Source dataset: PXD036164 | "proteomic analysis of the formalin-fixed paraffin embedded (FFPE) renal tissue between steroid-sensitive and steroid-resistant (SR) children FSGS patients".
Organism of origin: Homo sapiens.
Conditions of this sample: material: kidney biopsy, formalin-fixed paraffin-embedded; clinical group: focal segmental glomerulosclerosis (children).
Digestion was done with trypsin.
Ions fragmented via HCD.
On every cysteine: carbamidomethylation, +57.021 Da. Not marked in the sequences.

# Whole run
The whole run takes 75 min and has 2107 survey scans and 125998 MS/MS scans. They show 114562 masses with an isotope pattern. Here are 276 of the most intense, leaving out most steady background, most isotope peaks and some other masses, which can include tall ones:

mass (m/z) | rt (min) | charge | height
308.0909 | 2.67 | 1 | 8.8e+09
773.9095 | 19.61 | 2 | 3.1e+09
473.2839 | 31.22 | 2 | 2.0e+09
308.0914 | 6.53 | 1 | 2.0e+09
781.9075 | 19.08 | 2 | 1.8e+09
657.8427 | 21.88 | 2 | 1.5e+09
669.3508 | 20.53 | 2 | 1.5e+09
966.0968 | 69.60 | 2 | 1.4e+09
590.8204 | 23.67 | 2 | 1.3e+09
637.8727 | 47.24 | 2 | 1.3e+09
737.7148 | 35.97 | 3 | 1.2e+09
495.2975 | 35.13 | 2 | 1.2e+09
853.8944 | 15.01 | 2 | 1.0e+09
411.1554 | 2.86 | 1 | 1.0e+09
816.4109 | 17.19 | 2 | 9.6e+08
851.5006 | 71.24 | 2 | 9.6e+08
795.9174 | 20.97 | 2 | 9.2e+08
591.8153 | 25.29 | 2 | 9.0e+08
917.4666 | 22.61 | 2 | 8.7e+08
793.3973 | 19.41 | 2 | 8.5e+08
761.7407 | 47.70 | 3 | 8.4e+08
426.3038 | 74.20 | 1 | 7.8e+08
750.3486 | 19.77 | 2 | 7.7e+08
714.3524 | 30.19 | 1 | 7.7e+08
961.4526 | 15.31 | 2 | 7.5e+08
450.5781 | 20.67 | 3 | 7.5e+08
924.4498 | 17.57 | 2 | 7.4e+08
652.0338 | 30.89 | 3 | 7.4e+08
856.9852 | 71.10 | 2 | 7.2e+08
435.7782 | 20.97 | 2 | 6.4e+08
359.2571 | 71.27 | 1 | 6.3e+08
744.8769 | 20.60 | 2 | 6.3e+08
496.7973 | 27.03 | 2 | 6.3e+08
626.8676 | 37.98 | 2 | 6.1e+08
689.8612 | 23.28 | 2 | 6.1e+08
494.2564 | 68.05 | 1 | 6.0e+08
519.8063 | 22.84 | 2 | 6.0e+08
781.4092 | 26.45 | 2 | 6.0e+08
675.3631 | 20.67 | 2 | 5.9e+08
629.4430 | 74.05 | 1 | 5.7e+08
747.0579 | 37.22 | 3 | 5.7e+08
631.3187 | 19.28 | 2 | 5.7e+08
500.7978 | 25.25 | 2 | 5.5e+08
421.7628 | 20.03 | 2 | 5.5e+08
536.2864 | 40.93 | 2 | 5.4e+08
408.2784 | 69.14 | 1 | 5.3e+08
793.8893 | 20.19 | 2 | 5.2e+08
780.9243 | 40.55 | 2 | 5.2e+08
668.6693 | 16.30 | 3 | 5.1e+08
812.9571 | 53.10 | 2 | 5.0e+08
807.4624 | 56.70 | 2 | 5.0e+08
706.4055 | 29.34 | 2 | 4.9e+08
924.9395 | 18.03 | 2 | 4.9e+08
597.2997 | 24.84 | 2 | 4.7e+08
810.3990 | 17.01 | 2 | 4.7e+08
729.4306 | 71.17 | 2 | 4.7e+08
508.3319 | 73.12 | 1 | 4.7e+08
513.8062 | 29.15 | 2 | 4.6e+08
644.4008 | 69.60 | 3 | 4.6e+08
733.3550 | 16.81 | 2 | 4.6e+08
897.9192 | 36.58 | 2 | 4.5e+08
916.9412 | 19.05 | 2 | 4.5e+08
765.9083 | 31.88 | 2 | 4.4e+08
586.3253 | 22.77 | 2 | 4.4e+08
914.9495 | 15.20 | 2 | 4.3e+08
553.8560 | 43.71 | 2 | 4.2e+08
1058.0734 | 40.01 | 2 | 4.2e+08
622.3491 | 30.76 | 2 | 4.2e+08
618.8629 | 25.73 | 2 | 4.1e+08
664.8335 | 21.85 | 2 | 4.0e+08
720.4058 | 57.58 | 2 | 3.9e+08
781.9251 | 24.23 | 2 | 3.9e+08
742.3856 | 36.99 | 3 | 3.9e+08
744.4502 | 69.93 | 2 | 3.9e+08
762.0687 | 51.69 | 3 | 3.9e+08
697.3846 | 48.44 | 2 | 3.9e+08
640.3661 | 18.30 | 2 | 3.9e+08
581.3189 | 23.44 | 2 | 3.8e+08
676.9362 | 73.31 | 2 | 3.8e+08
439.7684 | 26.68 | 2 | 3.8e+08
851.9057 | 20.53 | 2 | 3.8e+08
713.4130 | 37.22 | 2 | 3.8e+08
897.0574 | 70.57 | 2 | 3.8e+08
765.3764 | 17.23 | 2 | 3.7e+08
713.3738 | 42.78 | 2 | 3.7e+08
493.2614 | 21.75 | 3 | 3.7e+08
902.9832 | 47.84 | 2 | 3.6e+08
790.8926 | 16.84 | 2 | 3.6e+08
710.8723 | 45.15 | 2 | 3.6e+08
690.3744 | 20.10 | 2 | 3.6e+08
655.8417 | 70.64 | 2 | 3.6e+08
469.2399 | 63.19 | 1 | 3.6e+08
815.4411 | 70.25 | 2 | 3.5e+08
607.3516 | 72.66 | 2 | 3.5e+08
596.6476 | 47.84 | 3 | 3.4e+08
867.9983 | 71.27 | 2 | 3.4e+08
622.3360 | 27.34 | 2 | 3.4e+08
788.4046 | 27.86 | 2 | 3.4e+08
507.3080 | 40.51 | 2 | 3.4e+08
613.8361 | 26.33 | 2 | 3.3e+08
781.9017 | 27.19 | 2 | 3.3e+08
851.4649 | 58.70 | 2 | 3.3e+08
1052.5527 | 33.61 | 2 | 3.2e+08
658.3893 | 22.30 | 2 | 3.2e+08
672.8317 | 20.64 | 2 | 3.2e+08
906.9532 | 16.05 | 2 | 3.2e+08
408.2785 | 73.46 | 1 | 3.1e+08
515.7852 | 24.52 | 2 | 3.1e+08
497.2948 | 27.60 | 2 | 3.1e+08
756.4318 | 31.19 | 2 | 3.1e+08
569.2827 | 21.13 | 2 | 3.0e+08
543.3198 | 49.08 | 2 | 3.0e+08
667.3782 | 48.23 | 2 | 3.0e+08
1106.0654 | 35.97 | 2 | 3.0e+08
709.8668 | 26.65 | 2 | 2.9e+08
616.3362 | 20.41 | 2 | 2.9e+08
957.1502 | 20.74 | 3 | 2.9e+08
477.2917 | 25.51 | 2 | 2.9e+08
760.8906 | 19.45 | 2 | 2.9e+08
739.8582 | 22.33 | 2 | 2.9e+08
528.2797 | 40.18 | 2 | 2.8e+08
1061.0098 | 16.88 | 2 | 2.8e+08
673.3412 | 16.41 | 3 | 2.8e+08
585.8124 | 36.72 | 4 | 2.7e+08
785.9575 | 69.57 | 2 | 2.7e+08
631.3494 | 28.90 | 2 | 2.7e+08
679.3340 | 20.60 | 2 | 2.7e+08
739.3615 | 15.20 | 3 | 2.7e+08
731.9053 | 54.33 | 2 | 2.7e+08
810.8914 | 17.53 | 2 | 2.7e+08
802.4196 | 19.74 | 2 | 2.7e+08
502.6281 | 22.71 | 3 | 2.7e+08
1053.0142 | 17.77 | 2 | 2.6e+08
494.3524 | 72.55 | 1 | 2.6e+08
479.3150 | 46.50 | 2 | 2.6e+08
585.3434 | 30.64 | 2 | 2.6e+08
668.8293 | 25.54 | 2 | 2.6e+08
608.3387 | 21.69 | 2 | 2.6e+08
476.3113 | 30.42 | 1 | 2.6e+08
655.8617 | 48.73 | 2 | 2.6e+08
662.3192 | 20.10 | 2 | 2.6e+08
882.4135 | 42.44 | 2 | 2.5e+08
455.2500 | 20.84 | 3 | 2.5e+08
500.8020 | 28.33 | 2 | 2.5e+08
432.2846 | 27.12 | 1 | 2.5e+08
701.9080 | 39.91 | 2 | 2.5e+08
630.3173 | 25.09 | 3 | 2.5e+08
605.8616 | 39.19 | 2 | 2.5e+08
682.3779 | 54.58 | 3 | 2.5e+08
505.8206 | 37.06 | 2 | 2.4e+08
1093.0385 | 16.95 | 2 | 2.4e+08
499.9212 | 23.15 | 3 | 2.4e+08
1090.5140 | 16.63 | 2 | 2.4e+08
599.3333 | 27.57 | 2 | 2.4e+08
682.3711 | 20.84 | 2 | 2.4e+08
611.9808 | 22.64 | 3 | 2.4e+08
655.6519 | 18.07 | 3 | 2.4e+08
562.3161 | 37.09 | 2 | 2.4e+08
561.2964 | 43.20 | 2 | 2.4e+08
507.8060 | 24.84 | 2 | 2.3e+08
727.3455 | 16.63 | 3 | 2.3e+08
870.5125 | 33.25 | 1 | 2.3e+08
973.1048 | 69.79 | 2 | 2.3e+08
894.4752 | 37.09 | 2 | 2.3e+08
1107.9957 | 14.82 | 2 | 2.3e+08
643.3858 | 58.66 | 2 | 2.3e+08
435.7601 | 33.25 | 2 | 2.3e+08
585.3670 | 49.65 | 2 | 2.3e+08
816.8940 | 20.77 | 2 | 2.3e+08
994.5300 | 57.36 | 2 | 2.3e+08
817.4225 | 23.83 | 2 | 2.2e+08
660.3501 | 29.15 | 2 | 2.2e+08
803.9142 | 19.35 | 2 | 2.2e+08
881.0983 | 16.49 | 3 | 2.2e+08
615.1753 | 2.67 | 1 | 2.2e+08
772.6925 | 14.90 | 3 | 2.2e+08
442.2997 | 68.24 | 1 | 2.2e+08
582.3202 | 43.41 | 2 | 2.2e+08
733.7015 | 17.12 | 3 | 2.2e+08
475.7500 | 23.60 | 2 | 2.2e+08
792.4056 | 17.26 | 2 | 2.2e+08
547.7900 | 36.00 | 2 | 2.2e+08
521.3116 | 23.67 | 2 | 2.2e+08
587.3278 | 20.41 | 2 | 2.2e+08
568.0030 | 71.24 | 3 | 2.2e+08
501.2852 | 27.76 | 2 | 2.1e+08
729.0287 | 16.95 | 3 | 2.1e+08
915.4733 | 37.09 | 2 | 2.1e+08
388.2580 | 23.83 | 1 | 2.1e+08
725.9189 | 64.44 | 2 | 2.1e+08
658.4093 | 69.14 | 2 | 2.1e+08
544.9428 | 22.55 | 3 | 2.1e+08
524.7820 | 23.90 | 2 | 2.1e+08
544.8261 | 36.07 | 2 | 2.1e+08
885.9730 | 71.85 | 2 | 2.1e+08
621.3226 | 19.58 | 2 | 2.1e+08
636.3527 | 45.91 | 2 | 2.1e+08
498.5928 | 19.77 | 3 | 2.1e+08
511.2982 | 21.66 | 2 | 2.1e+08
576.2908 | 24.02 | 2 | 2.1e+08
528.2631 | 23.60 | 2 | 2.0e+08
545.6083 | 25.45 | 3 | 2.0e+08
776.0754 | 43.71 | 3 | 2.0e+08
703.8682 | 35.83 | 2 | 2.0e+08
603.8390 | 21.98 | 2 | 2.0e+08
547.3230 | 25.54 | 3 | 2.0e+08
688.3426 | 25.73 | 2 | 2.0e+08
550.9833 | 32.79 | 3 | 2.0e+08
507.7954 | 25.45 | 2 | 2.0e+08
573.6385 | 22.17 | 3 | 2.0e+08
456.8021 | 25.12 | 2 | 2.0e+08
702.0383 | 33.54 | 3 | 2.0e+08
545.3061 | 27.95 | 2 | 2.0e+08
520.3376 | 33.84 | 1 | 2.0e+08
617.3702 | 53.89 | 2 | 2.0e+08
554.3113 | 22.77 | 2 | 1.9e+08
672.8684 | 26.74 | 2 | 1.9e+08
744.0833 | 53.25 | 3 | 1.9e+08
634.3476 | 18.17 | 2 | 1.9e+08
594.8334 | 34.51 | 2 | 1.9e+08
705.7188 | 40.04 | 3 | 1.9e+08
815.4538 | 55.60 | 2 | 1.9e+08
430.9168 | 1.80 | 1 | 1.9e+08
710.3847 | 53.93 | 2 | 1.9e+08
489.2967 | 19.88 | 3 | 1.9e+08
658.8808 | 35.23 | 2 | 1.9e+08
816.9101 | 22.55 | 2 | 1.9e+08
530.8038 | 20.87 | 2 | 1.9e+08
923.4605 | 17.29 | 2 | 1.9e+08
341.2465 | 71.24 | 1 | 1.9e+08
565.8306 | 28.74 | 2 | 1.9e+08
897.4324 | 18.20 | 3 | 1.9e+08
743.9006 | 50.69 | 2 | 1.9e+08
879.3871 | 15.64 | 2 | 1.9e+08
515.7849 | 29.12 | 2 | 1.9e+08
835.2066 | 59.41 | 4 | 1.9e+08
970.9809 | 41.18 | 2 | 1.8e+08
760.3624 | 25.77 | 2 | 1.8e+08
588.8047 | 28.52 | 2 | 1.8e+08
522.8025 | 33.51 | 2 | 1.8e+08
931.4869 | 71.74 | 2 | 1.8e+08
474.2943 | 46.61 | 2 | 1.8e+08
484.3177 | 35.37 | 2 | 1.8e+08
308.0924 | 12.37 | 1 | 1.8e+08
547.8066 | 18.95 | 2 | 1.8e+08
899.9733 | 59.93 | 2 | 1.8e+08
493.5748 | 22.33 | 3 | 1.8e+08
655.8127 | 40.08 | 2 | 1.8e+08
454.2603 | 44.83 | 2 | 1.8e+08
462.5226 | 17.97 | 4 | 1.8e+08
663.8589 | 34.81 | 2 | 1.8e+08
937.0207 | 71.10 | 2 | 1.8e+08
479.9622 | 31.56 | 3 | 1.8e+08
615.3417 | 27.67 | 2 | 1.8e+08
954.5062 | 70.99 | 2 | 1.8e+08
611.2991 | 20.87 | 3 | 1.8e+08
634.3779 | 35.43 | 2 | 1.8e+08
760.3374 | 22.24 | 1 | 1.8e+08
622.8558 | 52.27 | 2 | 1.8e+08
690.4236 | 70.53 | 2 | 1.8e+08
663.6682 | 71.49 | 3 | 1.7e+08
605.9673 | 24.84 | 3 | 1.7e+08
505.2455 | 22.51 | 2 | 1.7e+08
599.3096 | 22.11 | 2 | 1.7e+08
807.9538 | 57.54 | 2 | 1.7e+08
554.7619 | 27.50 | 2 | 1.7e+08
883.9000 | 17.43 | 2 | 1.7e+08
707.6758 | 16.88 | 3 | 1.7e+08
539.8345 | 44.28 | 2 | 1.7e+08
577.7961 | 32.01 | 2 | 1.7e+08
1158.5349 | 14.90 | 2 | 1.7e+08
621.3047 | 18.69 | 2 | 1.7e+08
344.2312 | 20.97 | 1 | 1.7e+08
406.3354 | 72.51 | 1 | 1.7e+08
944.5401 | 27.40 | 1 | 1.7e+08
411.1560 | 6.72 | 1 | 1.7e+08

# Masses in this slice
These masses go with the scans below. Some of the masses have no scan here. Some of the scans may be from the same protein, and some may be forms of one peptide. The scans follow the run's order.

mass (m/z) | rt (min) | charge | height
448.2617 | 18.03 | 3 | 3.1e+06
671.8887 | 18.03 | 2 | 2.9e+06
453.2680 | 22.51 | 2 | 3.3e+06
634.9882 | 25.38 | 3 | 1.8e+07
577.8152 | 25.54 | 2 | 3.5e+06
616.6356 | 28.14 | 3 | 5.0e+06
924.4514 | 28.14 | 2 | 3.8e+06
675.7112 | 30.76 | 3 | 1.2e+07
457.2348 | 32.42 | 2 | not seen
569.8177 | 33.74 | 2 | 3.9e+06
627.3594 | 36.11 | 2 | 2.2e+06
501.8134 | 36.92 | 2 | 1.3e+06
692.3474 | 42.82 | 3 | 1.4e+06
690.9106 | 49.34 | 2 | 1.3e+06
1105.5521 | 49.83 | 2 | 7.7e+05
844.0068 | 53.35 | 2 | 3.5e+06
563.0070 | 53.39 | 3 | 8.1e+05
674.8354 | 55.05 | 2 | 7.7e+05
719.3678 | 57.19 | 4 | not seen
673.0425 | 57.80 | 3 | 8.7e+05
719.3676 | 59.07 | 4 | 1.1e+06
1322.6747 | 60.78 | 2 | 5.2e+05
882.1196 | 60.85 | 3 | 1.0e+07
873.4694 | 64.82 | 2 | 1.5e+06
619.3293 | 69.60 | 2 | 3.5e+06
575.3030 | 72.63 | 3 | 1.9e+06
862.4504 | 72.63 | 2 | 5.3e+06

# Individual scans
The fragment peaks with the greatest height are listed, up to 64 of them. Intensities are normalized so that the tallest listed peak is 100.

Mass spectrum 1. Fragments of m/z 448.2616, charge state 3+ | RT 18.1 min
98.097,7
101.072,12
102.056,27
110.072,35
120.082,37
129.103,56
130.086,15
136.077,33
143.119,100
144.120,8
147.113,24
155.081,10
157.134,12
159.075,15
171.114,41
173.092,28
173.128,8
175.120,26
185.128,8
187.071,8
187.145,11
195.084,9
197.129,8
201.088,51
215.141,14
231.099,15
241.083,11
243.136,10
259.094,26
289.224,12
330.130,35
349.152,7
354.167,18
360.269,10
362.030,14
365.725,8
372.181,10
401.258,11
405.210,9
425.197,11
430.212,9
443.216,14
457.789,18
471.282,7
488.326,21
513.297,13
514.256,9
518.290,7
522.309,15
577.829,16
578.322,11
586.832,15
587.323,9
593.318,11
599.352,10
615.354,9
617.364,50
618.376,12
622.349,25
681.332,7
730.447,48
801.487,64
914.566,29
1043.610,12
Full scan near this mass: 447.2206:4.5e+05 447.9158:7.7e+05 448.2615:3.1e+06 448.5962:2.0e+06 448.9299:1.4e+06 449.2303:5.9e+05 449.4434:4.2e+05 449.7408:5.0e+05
What each peak is:
y(1)+	147.113
y(2)+	289.224
y(4)+	488.326
y(5)+	617.364
y(6)+	730.447
y(6)++	365.725
y(7)+	801.487
y(8)+	914.566
y(8)++	457.789
y(9)+	1043.610
y(9)++	522.309
y(10)++	586.832
y(11)++	622.349
b(2)+	171.114
y(1)-H2O+	129.103
y(1)-NH3+	130.086
y(5)-H2O+	599.352
y(10)-H2O++	577.829
y(10)-NH3++	578.322
a(2)+	143.119
internal-LA-CO	157.134
internal-AE-CO	173.092
internal-LA	185.128
internal-AE	201.088
internal-EL-CO	215.141
internal-EE-CO	231.099
internal-EE-H2O	241.083
internal-EL	243.136
internal-EE	259.094
internal-AEE	330.130
internal-AEEL	443.216
immonium Q	101.072
immonium E	102.056
a(2)+ isotope	144.120
Possible peptides:
1. VAEELALEQAK[Methyl]K - 90%

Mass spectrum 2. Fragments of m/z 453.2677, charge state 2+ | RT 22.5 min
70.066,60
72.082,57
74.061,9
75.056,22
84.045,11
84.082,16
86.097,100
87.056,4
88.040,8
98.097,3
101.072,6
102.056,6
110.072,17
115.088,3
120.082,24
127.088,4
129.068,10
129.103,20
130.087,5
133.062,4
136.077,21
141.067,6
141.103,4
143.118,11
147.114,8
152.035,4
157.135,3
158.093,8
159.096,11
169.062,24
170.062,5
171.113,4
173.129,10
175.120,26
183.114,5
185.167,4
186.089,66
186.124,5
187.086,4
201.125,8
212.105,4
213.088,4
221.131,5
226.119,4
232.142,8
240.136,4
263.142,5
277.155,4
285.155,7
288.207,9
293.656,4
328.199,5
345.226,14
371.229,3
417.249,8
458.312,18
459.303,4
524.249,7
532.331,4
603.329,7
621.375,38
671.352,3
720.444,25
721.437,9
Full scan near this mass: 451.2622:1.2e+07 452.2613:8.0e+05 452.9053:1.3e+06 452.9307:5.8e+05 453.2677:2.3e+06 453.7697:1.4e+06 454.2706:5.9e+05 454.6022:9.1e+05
What each peak is:
y(1)+	175.120
y(2)+	232.142
y(3)+	345.226
y(4)+	458.312
y(5)+	621.375
y(6)+	720.444
b(2)+	186.089
b(3)+	285.155
y(3)-NH3+	328.199
b(2)-NH3+	169.062
a(2)+	158.093
internal-LG-CO	143.118
internal-LG	171.113
internal-VY	263.142
internal-YI	277.155
immonium V	72.082
immonium Q-NH3	84.045
immonium L/I	86.097
immonium Q	101.072
immonium Y	136.077
Possible peptides:
1. GQVYILGR - 99%

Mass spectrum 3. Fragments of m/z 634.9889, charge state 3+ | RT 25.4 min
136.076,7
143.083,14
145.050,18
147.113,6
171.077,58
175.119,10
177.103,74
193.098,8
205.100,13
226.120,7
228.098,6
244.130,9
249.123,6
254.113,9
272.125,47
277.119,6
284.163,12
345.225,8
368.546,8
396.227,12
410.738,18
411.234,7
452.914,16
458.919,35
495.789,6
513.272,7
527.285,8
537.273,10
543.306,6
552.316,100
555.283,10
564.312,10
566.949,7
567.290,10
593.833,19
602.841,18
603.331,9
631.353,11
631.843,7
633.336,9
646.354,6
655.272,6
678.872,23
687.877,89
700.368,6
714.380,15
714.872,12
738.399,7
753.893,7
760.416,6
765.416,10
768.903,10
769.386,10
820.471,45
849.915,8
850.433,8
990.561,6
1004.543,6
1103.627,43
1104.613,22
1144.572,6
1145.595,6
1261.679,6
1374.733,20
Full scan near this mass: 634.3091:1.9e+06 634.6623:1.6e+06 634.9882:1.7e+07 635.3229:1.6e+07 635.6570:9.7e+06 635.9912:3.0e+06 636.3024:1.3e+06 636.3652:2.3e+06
What each peak is: no ion series assigned
Possible peptides: no reliable match

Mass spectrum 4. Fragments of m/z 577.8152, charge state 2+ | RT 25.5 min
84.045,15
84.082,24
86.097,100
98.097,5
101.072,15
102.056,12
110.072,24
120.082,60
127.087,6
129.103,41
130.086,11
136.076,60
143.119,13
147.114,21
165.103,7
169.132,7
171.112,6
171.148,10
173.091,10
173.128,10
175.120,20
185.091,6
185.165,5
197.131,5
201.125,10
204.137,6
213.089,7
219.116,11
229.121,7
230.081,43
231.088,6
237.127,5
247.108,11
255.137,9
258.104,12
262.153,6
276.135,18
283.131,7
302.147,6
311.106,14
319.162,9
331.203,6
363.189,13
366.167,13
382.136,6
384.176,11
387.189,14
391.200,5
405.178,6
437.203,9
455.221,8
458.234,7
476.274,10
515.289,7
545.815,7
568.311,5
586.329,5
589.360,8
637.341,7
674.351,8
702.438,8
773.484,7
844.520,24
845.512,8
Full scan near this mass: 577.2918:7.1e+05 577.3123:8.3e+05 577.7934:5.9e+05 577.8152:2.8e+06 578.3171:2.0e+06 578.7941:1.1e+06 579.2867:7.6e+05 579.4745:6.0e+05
What each peak is:
y(1)+	147.114
y(3)+	363.189
y(4)+	476.274
y(5)+	589.360
y(6)+	702.438
y(7)+	773.484
y(8)+	844.520
b(2)+	311.106
y(1)-H2O+	129.103
y(1)-NH3+	130.086
b(2)-CH4SO+	247.108
p-CH4SO++	545.815
immonium E-H2O	84.045
immonium K-NH3	84.082
immonium L/I	86.097
immonium E	102.056
immonium Y	136.076
Possible peptides:
1. YM[Oxidation]AAIILSEK - 99%

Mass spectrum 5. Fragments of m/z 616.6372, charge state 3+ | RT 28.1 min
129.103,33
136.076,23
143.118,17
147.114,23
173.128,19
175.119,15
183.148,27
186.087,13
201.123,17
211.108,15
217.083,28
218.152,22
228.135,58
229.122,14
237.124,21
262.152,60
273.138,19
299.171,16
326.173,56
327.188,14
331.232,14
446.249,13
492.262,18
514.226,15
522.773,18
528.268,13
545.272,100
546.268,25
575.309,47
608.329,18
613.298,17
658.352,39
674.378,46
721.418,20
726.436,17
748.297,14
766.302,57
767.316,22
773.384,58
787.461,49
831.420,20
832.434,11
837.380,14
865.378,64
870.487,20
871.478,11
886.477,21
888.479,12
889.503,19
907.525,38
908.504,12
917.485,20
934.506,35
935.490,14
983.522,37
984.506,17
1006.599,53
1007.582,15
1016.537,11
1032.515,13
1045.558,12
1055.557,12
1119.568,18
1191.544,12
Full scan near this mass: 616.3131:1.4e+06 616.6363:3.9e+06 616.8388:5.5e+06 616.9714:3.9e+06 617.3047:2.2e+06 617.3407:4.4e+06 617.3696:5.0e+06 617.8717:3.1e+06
What each peak is:
y(1)+	175.119
y(2)+	262.152
y(5)+	545.272
y(5)++	273.138
y(6)+	658.352
y(7)+	773.384
y(8)+	886.477
y(9)+	983.522
y(9)++	492.262
b(7)+	766.302
b(8)+	865.378
b(16)++	837.380
b(7)-H2O+	748.297
internal-EVP	326.173
Possible peptides:
1. DHPGETEVPLDLPADSR - 99%
Probable second peptide in the scan: LGQM[Oxidation]LVEDIAK [z=2] - y(1)+ 147.114, y(2)+ 218.152, b(3)+ 299.171, y(5)+ 575.309, y(6)+ 674.378, y(7)+ 787.461, y(10)+ 1119.568

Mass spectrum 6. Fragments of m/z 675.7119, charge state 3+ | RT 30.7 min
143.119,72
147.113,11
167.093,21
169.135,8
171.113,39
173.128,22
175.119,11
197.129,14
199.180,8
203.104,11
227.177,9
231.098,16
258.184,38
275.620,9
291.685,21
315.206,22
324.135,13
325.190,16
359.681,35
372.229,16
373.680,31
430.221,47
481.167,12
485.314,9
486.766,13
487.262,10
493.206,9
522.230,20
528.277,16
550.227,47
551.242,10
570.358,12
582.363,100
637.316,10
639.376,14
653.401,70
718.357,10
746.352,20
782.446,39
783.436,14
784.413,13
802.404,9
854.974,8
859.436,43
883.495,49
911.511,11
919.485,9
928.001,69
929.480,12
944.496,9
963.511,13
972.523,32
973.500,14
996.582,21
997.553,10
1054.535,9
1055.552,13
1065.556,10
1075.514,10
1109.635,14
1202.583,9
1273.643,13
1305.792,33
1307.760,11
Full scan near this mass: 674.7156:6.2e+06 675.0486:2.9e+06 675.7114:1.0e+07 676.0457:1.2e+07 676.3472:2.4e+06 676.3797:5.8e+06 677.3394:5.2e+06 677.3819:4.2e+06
What each peak is: no ion series assigned
Possible peptides: unknown

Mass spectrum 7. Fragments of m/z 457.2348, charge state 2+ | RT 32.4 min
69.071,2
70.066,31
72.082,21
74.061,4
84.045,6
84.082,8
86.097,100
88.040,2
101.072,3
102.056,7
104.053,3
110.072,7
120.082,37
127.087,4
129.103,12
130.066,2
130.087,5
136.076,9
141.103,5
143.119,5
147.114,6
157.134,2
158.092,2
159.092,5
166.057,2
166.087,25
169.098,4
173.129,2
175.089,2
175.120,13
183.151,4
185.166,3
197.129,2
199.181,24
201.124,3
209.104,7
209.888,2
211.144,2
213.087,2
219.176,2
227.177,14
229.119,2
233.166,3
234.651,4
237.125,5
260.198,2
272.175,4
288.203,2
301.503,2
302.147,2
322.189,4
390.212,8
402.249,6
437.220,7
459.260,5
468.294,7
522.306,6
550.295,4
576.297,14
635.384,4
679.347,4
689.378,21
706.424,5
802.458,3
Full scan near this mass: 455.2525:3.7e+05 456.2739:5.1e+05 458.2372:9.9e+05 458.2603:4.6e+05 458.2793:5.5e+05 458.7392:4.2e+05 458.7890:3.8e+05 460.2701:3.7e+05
What each peak is: no ion series assigned
Possible peptides: none found

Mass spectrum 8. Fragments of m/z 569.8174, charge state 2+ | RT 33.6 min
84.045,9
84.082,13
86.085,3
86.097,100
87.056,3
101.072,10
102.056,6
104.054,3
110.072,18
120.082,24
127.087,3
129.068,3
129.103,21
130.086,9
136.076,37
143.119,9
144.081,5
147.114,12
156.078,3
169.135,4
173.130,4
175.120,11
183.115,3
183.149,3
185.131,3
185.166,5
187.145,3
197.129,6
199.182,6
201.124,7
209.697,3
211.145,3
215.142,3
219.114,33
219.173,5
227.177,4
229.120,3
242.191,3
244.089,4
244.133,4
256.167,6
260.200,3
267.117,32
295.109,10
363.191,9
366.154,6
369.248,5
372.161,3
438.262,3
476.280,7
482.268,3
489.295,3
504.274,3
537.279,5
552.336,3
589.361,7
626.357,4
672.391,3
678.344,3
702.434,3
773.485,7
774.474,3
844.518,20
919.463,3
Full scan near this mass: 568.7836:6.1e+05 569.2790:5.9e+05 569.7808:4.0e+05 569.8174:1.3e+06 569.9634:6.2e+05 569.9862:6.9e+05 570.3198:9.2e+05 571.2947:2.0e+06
Relative to scan 4, the neutral mass is about 16.00 Da lighter. Shared peaks include scan 4's y(1)+, y(3)+, y(4)+, y(5)+, y(6)+, y(7)+ and y(8)+. Shifted by that mass: scan 4's b(2)+ to 295.109.
What each peak is:
y(1)+	147.114
y(3)+	363.191
y(4)+	476.280
y(5)+	589.361
y(6)+	702.434
y(7)+	773.485
y(8)+	844.518
b(2)+	295.109
b(3)+	366.154
y(1)-H2O+	129.103
y(1)-NH3+	130.086
a(2)+	267.117
internal-LS-CO	173.130
internal-LS-H2O	183.115
internal-AI	185.131
internal-II-CO	199.182
internal-LS	201.124
internal-II	227.177
internal-AAI	256.167
immonium E-H2O	84.045
immonium K-NH3	84.082
immonium L/I	86.097
immonium E	102.056
immonium M	104.054
immonium Y	136.076
Possible peptides:
1. YMAAIILSEK - 99%

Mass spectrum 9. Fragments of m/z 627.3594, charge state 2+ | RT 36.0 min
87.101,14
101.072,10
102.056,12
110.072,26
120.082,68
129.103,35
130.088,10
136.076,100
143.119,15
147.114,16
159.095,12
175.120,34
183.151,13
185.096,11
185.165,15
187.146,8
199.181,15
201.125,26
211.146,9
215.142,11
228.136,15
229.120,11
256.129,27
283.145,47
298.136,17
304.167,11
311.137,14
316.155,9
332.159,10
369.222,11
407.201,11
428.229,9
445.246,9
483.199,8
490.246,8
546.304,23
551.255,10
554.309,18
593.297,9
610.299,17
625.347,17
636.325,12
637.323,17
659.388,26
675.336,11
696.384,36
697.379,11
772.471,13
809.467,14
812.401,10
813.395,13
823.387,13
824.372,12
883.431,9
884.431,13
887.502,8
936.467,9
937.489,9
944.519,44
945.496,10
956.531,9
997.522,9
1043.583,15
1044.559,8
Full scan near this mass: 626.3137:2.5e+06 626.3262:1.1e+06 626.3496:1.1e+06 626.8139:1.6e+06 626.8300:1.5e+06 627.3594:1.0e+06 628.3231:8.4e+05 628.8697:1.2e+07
What each peak is:
y(1)+	175.120
y(5)+	554.309
y(6)+	625.347
y(7)+	696.384
y(8)+	809.467
y(9)+	956.531
y(10)+	1043.583
b(2)+	211.146
b(4)+	445.246
a(2)+	183.151
immonium F	120.082
Possible peptides:
1. LPSFLAAPNAPR - 99%
Probable second peptide in the scan: YFGDIISVGQR [z=2] - y(5)+ 546.304, y(6)+ 659.388, y(7)+ 772.471, y(8)+ 887.502, y(9)+ 944.519

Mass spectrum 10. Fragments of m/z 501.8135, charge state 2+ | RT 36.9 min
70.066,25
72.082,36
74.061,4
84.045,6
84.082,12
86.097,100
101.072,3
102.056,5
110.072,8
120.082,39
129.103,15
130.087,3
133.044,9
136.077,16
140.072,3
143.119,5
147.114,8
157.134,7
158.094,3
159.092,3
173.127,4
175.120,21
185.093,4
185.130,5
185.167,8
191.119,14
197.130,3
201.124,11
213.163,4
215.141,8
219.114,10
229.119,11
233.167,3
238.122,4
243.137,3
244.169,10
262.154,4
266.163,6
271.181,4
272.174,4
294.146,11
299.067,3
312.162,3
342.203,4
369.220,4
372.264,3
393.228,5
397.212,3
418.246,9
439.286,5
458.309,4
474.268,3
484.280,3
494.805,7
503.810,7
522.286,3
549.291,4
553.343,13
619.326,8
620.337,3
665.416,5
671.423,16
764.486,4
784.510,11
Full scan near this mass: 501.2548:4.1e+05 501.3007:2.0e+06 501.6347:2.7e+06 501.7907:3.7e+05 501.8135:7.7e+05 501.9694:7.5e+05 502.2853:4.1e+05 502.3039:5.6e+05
What each peak is: no ion series assigned
Possible peptides: unassigned

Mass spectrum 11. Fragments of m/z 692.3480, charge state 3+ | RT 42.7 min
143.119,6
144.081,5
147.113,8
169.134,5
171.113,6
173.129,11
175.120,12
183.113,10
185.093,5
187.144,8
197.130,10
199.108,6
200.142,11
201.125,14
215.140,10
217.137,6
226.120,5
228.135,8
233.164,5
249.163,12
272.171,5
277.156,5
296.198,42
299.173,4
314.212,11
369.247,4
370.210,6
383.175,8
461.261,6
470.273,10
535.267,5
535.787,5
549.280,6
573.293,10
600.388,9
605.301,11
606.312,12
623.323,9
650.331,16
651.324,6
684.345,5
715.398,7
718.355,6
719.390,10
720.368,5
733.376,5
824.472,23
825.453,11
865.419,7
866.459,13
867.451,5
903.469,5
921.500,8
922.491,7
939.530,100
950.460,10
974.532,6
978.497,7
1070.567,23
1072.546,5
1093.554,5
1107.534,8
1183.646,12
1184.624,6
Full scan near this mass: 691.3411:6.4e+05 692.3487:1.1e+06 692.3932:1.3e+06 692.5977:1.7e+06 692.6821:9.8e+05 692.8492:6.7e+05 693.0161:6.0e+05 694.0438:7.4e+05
What each peak is:
y(1)+	147.113
y(5)+	535.267
y(6)+	606.312
y(7)+	719.390
y(8)+	866.459
b(6)+	623.323
b(7)+	720.368
b(9)+	950.460
y(2)-H2O+	200.142
y(2)-NH3+	201.125
y(10)-H2O+	1107.534
y(13)-NH3++	718.355
b(6)-H2O+	605.301
Possible peptides:
1. N[Deamidated]GLHTVPTEMQFLASTEAK - 85%
2. other - 15%

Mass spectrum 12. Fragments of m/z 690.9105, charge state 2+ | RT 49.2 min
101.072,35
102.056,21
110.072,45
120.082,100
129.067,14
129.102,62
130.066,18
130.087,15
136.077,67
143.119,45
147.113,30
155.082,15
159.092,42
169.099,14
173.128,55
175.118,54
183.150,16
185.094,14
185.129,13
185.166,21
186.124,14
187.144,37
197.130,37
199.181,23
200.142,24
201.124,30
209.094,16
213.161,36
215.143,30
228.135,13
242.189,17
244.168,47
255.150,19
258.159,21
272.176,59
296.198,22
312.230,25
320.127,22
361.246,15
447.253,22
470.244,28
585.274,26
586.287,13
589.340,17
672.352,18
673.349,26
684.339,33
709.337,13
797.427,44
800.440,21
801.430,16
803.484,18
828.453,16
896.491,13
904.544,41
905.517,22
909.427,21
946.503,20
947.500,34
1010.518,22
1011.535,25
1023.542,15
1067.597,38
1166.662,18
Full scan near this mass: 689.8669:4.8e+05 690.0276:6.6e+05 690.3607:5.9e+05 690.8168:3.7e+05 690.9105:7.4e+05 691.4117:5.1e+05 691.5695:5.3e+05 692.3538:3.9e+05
What each peak is: no ion series assigned
Possible peptides: no peptide assigned

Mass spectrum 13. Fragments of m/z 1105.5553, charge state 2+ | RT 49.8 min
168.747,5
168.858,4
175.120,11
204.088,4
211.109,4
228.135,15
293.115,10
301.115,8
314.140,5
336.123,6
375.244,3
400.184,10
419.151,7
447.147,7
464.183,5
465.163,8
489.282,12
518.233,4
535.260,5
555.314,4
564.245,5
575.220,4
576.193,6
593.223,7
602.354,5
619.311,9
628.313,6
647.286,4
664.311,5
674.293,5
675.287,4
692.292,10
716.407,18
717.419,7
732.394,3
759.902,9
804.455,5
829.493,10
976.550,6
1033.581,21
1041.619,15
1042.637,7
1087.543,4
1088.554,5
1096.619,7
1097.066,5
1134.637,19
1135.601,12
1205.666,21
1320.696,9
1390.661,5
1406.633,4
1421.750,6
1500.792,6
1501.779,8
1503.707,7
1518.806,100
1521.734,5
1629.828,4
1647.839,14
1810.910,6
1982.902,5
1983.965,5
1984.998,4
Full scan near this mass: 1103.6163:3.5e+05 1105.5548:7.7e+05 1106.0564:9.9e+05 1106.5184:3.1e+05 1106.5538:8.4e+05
What each peak is:
y(1)+	175.120
y(4)+	489.282
y(6)+	716.407
y(7)+	829.493
y(8)+	976.550
y(9)+	1033.581
y(10)+	1134.637
y(11)+	1205.666
y(12)+	1320.696
y(13)+	1421.750
y(14)+	1518.806
y(14)++	759.902
y(15)+	1647.839
y(16)+	1810.910
b(2)+	228.135
b(4)+	400.184
b(6)+	692.292
y(14)-H2O+	1500.792
y(14)-NH3+	1501.779
y(15)-H2O+	1629.828
b(2)-NH3+	211.109
internal-YE	293.115
internal-QGD	301.115
internal-GDY	336.123
internal-QGDY	464.183
internal-GDYE	465.163
Possible peptides:
1. VQGDYEPTDATGFININSLR - 99%

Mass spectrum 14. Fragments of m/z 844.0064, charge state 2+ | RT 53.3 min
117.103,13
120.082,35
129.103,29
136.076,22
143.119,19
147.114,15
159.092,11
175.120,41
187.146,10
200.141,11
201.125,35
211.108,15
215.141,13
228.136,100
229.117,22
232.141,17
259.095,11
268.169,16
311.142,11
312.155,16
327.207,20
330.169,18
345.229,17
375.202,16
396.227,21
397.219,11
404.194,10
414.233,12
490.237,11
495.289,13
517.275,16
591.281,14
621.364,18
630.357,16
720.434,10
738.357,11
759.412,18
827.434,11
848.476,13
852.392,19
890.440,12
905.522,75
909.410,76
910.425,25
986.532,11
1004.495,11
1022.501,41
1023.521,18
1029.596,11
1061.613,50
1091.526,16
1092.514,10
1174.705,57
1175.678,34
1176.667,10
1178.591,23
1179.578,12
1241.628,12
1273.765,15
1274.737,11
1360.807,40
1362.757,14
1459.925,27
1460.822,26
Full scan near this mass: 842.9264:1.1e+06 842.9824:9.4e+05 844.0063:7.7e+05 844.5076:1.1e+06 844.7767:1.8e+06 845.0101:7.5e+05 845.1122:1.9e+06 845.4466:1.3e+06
Compared with scan 2, the neutral mass is about 781.48 Da heavier. Shared peaks include scan 2's y(1)+, y(2)+, y(3)+, y(5)+ and y(6)+.
What each peak is:
y(1)+	175.120
y(2)+	232.141
y(3)+	345.229
y(5)+	621.364
y(6)+	720.434
y(8)+	905.522
y(9)+	1061.613
y(10)+	1174.705
y(11)+	1273.765
y(12)+	1360.807
b(2)+	228.136
b(3)+	327.207
b(4)+	414.233
b(2)-NH3+	211.108
b(4)-H2O+	396.227
b(5)-H2O+	495.289
a(2)+	200.141
immonium Y	136.076
Possible peptides:
1. VQVSVLK[Formyl]GQVYILGR - 90%

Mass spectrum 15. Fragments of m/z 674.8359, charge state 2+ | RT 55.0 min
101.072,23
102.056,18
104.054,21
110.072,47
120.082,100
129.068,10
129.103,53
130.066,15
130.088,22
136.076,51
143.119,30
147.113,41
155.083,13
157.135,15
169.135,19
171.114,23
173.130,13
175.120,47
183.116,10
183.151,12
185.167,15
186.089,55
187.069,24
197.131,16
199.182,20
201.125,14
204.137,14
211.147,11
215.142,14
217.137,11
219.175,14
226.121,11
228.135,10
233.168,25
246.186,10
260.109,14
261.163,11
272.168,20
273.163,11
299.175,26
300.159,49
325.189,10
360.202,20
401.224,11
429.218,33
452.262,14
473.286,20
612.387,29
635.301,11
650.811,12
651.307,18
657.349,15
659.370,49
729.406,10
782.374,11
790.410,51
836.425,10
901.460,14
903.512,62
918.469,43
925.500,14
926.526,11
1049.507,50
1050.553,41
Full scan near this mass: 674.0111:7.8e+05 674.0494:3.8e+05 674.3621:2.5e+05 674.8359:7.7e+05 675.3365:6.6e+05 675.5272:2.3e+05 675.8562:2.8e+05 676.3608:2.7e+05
What each peak is:
y(1)+	175.120
y(3)+	360.202
y(4)+	473.286
y(5)+	659.370
y(6)+	790.410
y(7)+	918.469
y(8)+	1049.507
b(2)+	187.069
b(3)+	300.159
internal-LNA	299.175
immonium Q	101.072
immonium M	104.054
Possible peptides:
1. DAIMQMWLNAR - 99%

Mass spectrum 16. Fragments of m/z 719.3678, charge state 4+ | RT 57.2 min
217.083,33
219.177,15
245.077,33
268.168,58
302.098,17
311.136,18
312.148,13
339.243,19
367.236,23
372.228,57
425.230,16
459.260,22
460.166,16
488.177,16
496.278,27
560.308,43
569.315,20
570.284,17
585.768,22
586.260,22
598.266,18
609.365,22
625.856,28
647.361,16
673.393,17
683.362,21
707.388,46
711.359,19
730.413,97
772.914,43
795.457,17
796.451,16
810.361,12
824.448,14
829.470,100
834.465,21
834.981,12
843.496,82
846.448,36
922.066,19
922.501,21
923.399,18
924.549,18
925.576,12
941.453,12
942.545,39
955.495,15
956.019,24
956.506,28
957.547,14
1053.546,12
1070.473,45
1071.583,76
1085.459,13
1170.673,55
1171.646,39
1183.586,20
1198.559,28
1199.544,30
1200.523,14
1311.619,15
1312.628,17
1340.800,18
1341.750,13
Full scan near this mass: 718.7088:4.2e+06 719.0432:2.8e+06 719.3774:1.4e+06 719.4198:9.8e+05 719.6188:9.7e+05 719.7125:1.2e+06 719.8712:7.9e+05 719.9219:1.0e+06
What each peak is:
y(8)+	795.457
y(11)++	569.315
y(12)++	625.856
y(13)++	707.388
y(14)++	772.914
y(15)++	846.448
b(9)+	941.453
b(10)+	1070.473
b(11)+	1183.586
y(11)-H2O++	560.308
b(12)-H2O+	1312.628
Possible peptides:
1. DGTTHQTSLELFMYLNEVAGK[Methyl]HGVGR - 35%
2. other - 65%

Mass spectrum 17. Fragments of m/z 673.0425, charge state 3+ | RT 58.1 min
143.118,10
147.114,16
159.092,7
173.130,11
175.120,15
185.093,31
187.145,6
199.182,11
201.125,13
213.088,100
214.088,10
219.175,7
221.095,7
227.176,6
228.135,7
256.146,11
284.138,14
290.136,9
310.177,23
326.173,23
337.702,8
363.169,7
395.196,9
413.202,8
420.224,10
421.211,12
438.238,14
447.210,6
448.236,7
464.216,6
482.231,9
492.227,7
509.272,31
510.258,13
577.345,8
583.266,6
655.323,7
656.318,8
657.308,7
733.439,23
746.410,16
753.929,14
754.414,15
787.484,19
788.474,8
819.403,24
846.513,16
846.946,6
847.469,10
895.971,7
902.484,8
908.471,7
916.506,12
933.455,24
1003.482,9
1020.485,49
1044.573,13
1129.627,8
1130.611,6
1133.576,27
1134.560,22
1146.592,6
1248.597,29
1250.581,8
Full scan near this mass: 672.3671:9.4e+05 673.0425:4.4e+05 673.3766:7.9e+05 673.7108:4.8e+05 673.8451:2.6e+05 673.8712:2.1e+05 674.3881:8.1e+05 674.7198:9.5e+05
What each peak is:
y(1)+	175.120
y(4)+	577.345
y(5)++	337.702
y(6)+	787.484
y(9)+	1129.627
y(12)++	753.929
y(13)++	846.946
b(3)+	228.135
b(6)-H2O+	656.318
immonium W	159.092
Possible peptides:
1. GAVPWYTINLDLPPYK[Methyl]R - 40%
2. other - 60%

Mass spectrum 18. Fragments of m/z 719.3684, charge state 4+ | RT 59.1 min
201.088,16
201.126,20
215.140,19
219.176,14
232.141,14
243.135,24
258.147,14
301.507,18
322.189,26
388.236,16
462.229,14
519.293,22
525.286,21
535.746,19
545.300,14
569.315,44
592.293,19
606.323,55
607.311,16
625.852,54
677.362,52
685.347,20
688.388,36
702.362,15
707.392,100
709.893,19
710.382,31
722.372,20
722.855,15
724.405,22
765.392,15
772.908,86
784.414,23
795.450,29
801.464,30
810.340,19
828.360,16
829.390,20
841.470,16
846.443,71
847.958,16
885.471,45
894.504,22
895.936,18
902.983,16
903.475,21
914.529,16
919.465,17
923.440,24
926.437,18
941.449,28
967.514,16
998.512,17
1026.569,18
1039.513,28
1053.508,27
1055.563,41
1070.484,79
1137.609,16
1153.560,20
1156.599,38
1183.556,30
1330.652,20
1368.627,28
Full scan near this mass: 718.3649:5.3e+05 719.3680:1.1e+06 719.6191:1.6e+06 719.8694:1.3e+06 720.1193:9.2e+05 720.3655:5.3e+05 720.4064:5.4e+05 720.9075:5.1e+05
What each peak is:
y(2)+	232.141
y(4)+	388.236
y(5)+	525.286
y(8)+	795.450
y(11)+	1137.609
y(11)++	569.315
y(12)++	625.852
y(13)++	707.392
y(14)++	772.908
y(15)++	846.443
y(16)++	902.983
y(17)++	967.514
b(8)+	828.360
b(9)+	941.449
b(10)+	1070.484
b(10)++	535.746
b(11)+	1183.556
b(11)++	592.293
b(12)+	1330.652
b(16)++	926.437
b(8)-H2O+	810.340
b(9)-H2O+	923.440
internal-SL	201.126
internal-LE-CO	215.140
internal-LE	243.135
Possible peptides:
1. DGTTHQTSLELFMYLNEVAGK[Methyl]HGVGR - 75%
2. DGTTHQTSLELFMYLNE[Methyl]VAGKHGVGR - 10%
3. other - 15%

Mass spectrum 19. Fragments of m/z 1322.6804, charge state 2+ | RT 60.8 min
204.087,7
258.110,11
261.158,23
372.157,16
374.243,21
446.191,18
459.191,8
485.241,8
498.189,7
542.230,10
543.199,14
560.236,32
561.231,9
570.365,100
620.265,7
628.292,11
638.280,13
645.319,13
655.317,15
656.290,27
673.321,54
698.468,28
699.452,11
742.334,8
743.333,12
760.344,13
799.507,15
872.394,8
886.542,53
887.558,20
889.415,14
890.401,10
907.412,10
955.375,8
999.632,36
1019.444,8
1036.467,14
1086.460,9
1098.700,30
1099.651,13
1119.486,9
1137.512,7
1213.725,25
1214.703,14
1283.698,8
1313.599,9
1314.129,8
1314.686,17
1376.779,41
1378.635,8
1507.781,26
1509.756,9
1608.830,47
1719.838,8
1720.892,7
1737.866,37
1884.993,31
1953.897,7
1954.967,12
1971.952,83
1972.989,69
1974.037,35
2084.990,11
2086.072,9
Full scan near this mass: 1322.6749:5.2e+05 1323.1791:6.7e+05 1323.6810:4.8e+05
What each peak is:
y(2)+	261.158
y(3)+	374.243
y(5)+	570.365
y(6)+	698.468
y(7)+	799.507
y(8)+	886.542
y(9)+	999.632
y(10)+	1098.700
y(11)+	1213.725
y(12)+	1376.779
y(16)+	1884.993
b(4)+	446.191
b(5)+	560.236
b(6)+	673.321
b(9)+	1036.467
b(10)+	1137.512
y(15)-NH3+	1720.892
b(5)-H2O+	542.230
b(6)-NH3+	656.290
b(7)-NH3+	743.333
b(8)-H2O+	889.415
b(8)-NH3+	890.401
b(9)-NH3+	1019.444
internal-QE	258.110
internal-QEN	372.157
internal-QENI	485.241
Possible peptides:
1. TSQENISFETMYDVLSTKPVLNK - 99%

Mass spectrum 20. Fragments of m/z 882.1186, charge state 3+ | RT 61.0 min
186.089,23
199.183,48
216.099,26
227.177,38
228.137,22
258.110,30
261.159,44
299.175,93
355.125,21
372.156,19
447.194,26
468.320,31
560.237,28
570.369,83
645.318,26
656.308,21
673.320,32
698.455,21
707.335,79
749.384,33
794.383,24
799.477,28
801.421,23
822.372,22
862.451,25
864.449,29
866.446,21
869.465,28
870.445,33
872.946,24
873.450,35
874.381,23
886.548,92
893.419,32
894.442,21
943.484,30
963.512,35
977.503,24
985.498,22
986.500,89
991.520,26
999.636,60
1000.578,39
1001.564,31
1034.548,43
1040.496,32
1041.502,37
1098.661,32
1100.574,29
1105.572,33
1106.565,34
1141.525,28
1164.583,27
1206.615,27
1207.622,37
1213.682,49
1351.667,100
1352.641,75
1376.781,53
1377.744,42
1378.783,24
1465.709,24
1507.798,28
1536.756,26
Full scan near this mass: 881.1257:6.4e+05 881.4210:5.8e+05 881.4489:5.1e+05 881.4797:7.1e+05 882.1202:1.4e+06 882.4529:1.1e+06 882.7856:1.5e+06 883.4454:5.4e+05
Same neutral mass as scan 19, at another charge and at about the same time. The peaks in common include that scan's b(5)+, b(6)+, y(2)+, y(5)+, y(6)+, y(8)+, y(9)+ and y(12)+.
What each peak is:
y(2)+	261.159
y(5)+	570.369
y(6)+	698.455
y(8)+	886.548
y(9)+	999.636
y(12)+	1376.781
y(13)+	1507.798
y(15)++	869.465
y(17)++	986.500
y(20)++	1164.583
b(5)+	560.237
b(6)+	673.320
y(17)-H2O++	977.503
y(18)-NH3++	1034.548
internal-QEN	372.156
Possible peptides:
1. TSQENISFETMYDVLSTKPVLNK - 99%
Probable second peptide in the scan: QGLLPLTFADPADYNK [z=2] - b(2)+ 186.089, b(3)+ 299.175, y(7)+ 822.372, y(10)+ 1141.525, y(12)+ 1351.667

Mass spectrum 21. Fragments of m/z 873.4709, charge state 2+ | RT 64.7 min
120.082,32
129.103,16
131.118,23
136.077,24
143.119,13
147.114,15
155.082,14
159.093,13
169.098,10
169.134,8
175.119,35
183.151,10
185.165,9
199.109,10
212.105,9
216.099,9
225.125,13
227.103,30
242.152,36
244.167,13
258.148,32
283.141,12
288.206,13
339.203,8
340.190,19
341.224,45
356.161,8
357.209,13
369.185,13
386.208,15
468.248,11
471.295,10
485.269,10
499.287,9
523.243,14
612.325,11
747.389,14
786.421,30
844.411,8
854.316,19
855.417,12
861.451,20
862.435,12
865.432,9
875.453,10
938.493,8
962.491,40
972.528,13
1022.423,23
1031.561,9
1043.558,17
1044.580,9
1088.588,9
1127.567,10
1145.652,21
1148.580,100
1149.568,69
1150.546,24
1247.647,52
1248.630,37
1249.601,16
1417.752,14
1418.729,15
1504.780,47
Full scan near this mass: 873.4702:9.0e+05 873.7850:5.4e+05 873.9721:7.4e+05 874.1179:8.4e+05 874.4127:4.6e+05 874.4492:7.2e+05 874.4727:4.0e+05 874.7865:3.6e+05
What each peak is:
y(1)+	175.119
y(2)+	288.206
y(5)+	747.389
y(6)+	861.451
y(7)+	962.491
y(8)+	1148.580
y(9)+	1247.647
y(11)+	1417.752
y(12)+	1504.780
b(2)+	242.152
b(4)+	386.208
b(5)+	499.287
y(6)-NH3+	844.411
b(2)-NH3+	225.125
b(4)-NH3+	369.185
a(5)+	471.295
internal-SGL	258.148
immonium W	159.093
Possible peptides:
1. LQSGLVWTNCWLIR - 99%

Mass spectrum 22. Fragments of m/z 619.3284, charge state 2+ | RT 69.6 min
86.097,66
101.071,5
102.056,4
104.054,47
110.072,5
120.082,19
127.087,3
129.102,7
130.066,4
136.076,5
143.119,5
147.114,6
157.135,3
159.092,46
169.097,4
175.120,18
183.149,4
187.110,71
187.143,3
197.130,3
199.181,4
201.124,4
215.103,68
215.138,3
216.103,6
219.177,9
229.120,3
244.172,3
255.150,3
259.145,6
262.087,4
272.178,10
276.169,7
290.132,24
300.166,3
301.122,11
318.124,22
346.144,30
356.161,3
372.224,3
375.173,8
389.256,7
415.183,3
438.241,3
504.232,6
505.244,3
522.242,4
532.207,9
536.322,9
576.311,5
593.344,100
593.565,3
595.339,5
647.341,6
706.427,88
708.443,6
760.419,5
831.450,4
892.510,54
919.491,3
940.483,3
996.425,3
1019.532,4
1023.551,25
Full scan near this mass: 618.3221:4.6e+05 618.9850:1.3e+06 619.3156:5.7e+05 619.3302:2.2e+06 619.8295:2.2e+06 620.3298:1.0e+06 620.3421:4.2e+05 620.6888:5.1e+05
What each peak is:
y(1)+	175.120
y(2)+	276.169
y(3)+	389.256
y(4)+	536.322
y(5)+	593.344
y(6)+	706.427
y(7)+	892.510
y(8)+	1023.551
b(2)+	215.103
b(3)+	346.144
y(2)-NH3+	259.145
y(3)-NH3+	372.224
y(5)-NH3+	576.311
y(7)-NH3++	438.241
a(2)+	187.110
internal-LT-CO	187.143
internal-LT-H2O	197.130
internal-LT	215.138
immonium L/I	86.097
immonium M	104.054
immonium F	120.082
immonium W	159.092
Possible peptides:
1. DVMWIGFLTR - 99%

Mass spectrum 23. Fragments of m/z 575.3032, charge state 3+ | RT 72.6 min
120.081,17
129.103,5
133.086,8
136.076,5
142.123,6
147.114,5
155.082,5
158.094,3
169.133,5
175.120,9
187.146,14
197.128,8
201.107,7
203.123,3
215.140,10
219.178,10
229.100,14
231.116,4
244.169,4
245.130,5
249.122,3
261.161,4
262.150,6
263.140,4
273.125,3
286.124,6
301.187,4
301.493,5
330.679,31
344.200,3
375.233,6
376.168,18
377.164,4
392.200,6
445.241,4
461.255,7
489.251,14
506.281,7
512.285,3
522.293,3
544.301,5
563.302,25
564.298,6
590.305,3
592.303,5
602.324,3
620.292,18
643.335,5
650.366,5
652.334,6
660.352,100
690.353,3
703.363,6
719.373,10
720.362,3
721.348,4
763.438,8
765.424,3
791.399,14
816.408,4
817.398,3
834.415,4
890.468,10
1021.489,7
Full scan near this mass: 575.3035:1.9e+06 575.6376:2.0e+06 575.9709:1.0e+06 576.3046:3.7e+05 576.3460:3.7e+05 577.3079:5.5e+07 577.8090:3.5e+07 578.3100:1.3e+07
What each peak is:
y(1)+	175.120
y(2)+	262.150
y(3)+	375.233
y(4)+	506.281
y(5)+	563.302
y(6)+	660.352
y(6)++	330.679
y(7)+	791.399
y(8)+	890.468
y(9)+	1021.489
b(2)+	215.140
b(5)+	590.305
b(7)+	834.415
y(1)-NH3+	158.094
y(4)-NH3+	489.251
y(4)-NH3++	245.130
y(6)-NH3+	643.335
b(2)-H2O+	197.128
b(7)-H2O+	816.408
a(2)+	187.146
internal-PG	155.082
internal-PM-CO	201.107
internal-MV-CO	203.123
internal-PM	229.100
internal-MV	231.116
internal-FL	261.161
internal-MPG	286.124
internal-LMV	344.200
internal-PMF	376.168
internal-MFL	392.200
internal-PMFLM	620.292
immonium F	120.081
Possible peptides:
1. LTPMFLMVMPGMISR - 99%

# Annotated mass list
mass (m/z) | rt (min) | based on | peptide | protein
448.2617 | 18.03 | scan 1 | VAEELALEQAK[Methyl]K | CHCHD3
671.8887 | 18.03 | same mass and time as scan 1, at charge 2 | VAEELALEQAK[Methyl]K | CHCHD3
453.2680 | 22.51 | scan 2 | GQVYILGR | ASS1
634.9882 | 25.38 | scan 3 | no label | -
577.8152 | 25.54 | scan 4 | YM[Oxidation]AAIILSEK | PLVAP
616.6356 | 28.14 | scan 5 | DHPGETEVPLDLPADSR | SLC13A3
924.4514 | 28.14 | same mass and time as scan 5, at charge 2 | DHPGETEVPLDLPADSR | SLC13A3
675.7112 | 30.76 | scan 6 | no label | -
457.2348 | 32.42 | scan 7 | no label | -
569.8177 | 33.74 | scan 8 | YMAAIILSEK | PLVAP
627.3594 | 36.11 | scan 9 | LPSFLAAPNAPR | PYROXD2
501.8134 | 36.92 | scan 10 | no label | -
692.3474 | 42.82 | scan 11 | N[Deamidated]GLHTVPTEMQFLASTEAK | SLC13A3
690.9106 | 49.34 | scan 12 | no label | -
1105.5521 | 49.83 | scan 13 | VQGDYEPTDATGFININSLR | ASS1
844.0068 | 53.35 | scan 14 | VQVSVLK[Formyl]GQVYILGR | ASS1
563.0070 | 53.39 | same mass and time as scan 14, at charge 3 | VQVSVLK[Formyl]GQVYILGR | ASS1
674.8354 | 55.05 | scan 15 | DAIMQMWLNAR | PLVAP
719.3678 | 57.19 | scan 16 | DGTTHQTSLELFMYLNEVAGK[Methyl]HGVGR (only a guess) | ASS1, if the peptide is right
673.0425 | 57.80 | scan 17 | GAVPWYTINLDLPPYK[Methyl]R (only a guess) | ASAH1, if the peptide is right
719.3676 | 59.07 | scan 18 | DGTTHQTSLELFMYLNEVAGK[Methyl]HGVGR (site uncertain) | ASS1
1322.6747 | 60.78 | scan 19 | TSQENISFETMYDVLSTKPVLNK | ASAH1
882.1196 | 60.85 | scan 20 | TSQENISFETMYDVLSTKPVLNK | ASAH1
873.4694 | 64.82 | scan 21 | LQSGLVWTNCWLIR | ALDH8A1
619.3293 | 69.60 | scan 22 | DVMWIGFLTR | ASAH1
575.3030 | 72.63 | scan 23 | LTPMFLMVMPGMISR | SLC5A2
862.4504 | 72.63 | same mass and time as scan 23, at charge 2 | LTPMFLMVMPGMISR | SLC5A2

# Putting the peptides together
- Scans 2, 13, 14 and 18: 4 peptides of Argininosuccinate synthase (ASS1, P00966). These scans cover residues 240-265, 349-363 and 379-398 of its 412 residues. Scan 16 may belong here too.
- Scans 4, 8 and 15: 2 peptides of Plasmalemma vesicle-associated protein (PLVAP, Q9BX97). These scans cover residues 96-106 and 132-141 of its 442 residues.
- Scans 5 and 11: 2 peptides of Na(+)/dicarboxylate cotransporter 3 (SLC13A3, Q8WWT9). These scans cover residues 186-221 of its 602 residues.
- Scans 19, 20 and 22: 2 peptides of Acid ceramidase (ASAH1, Q13510). These scans cover residues 245-254 and 344-366 of its 395 residues. Scan 17 may belong here too.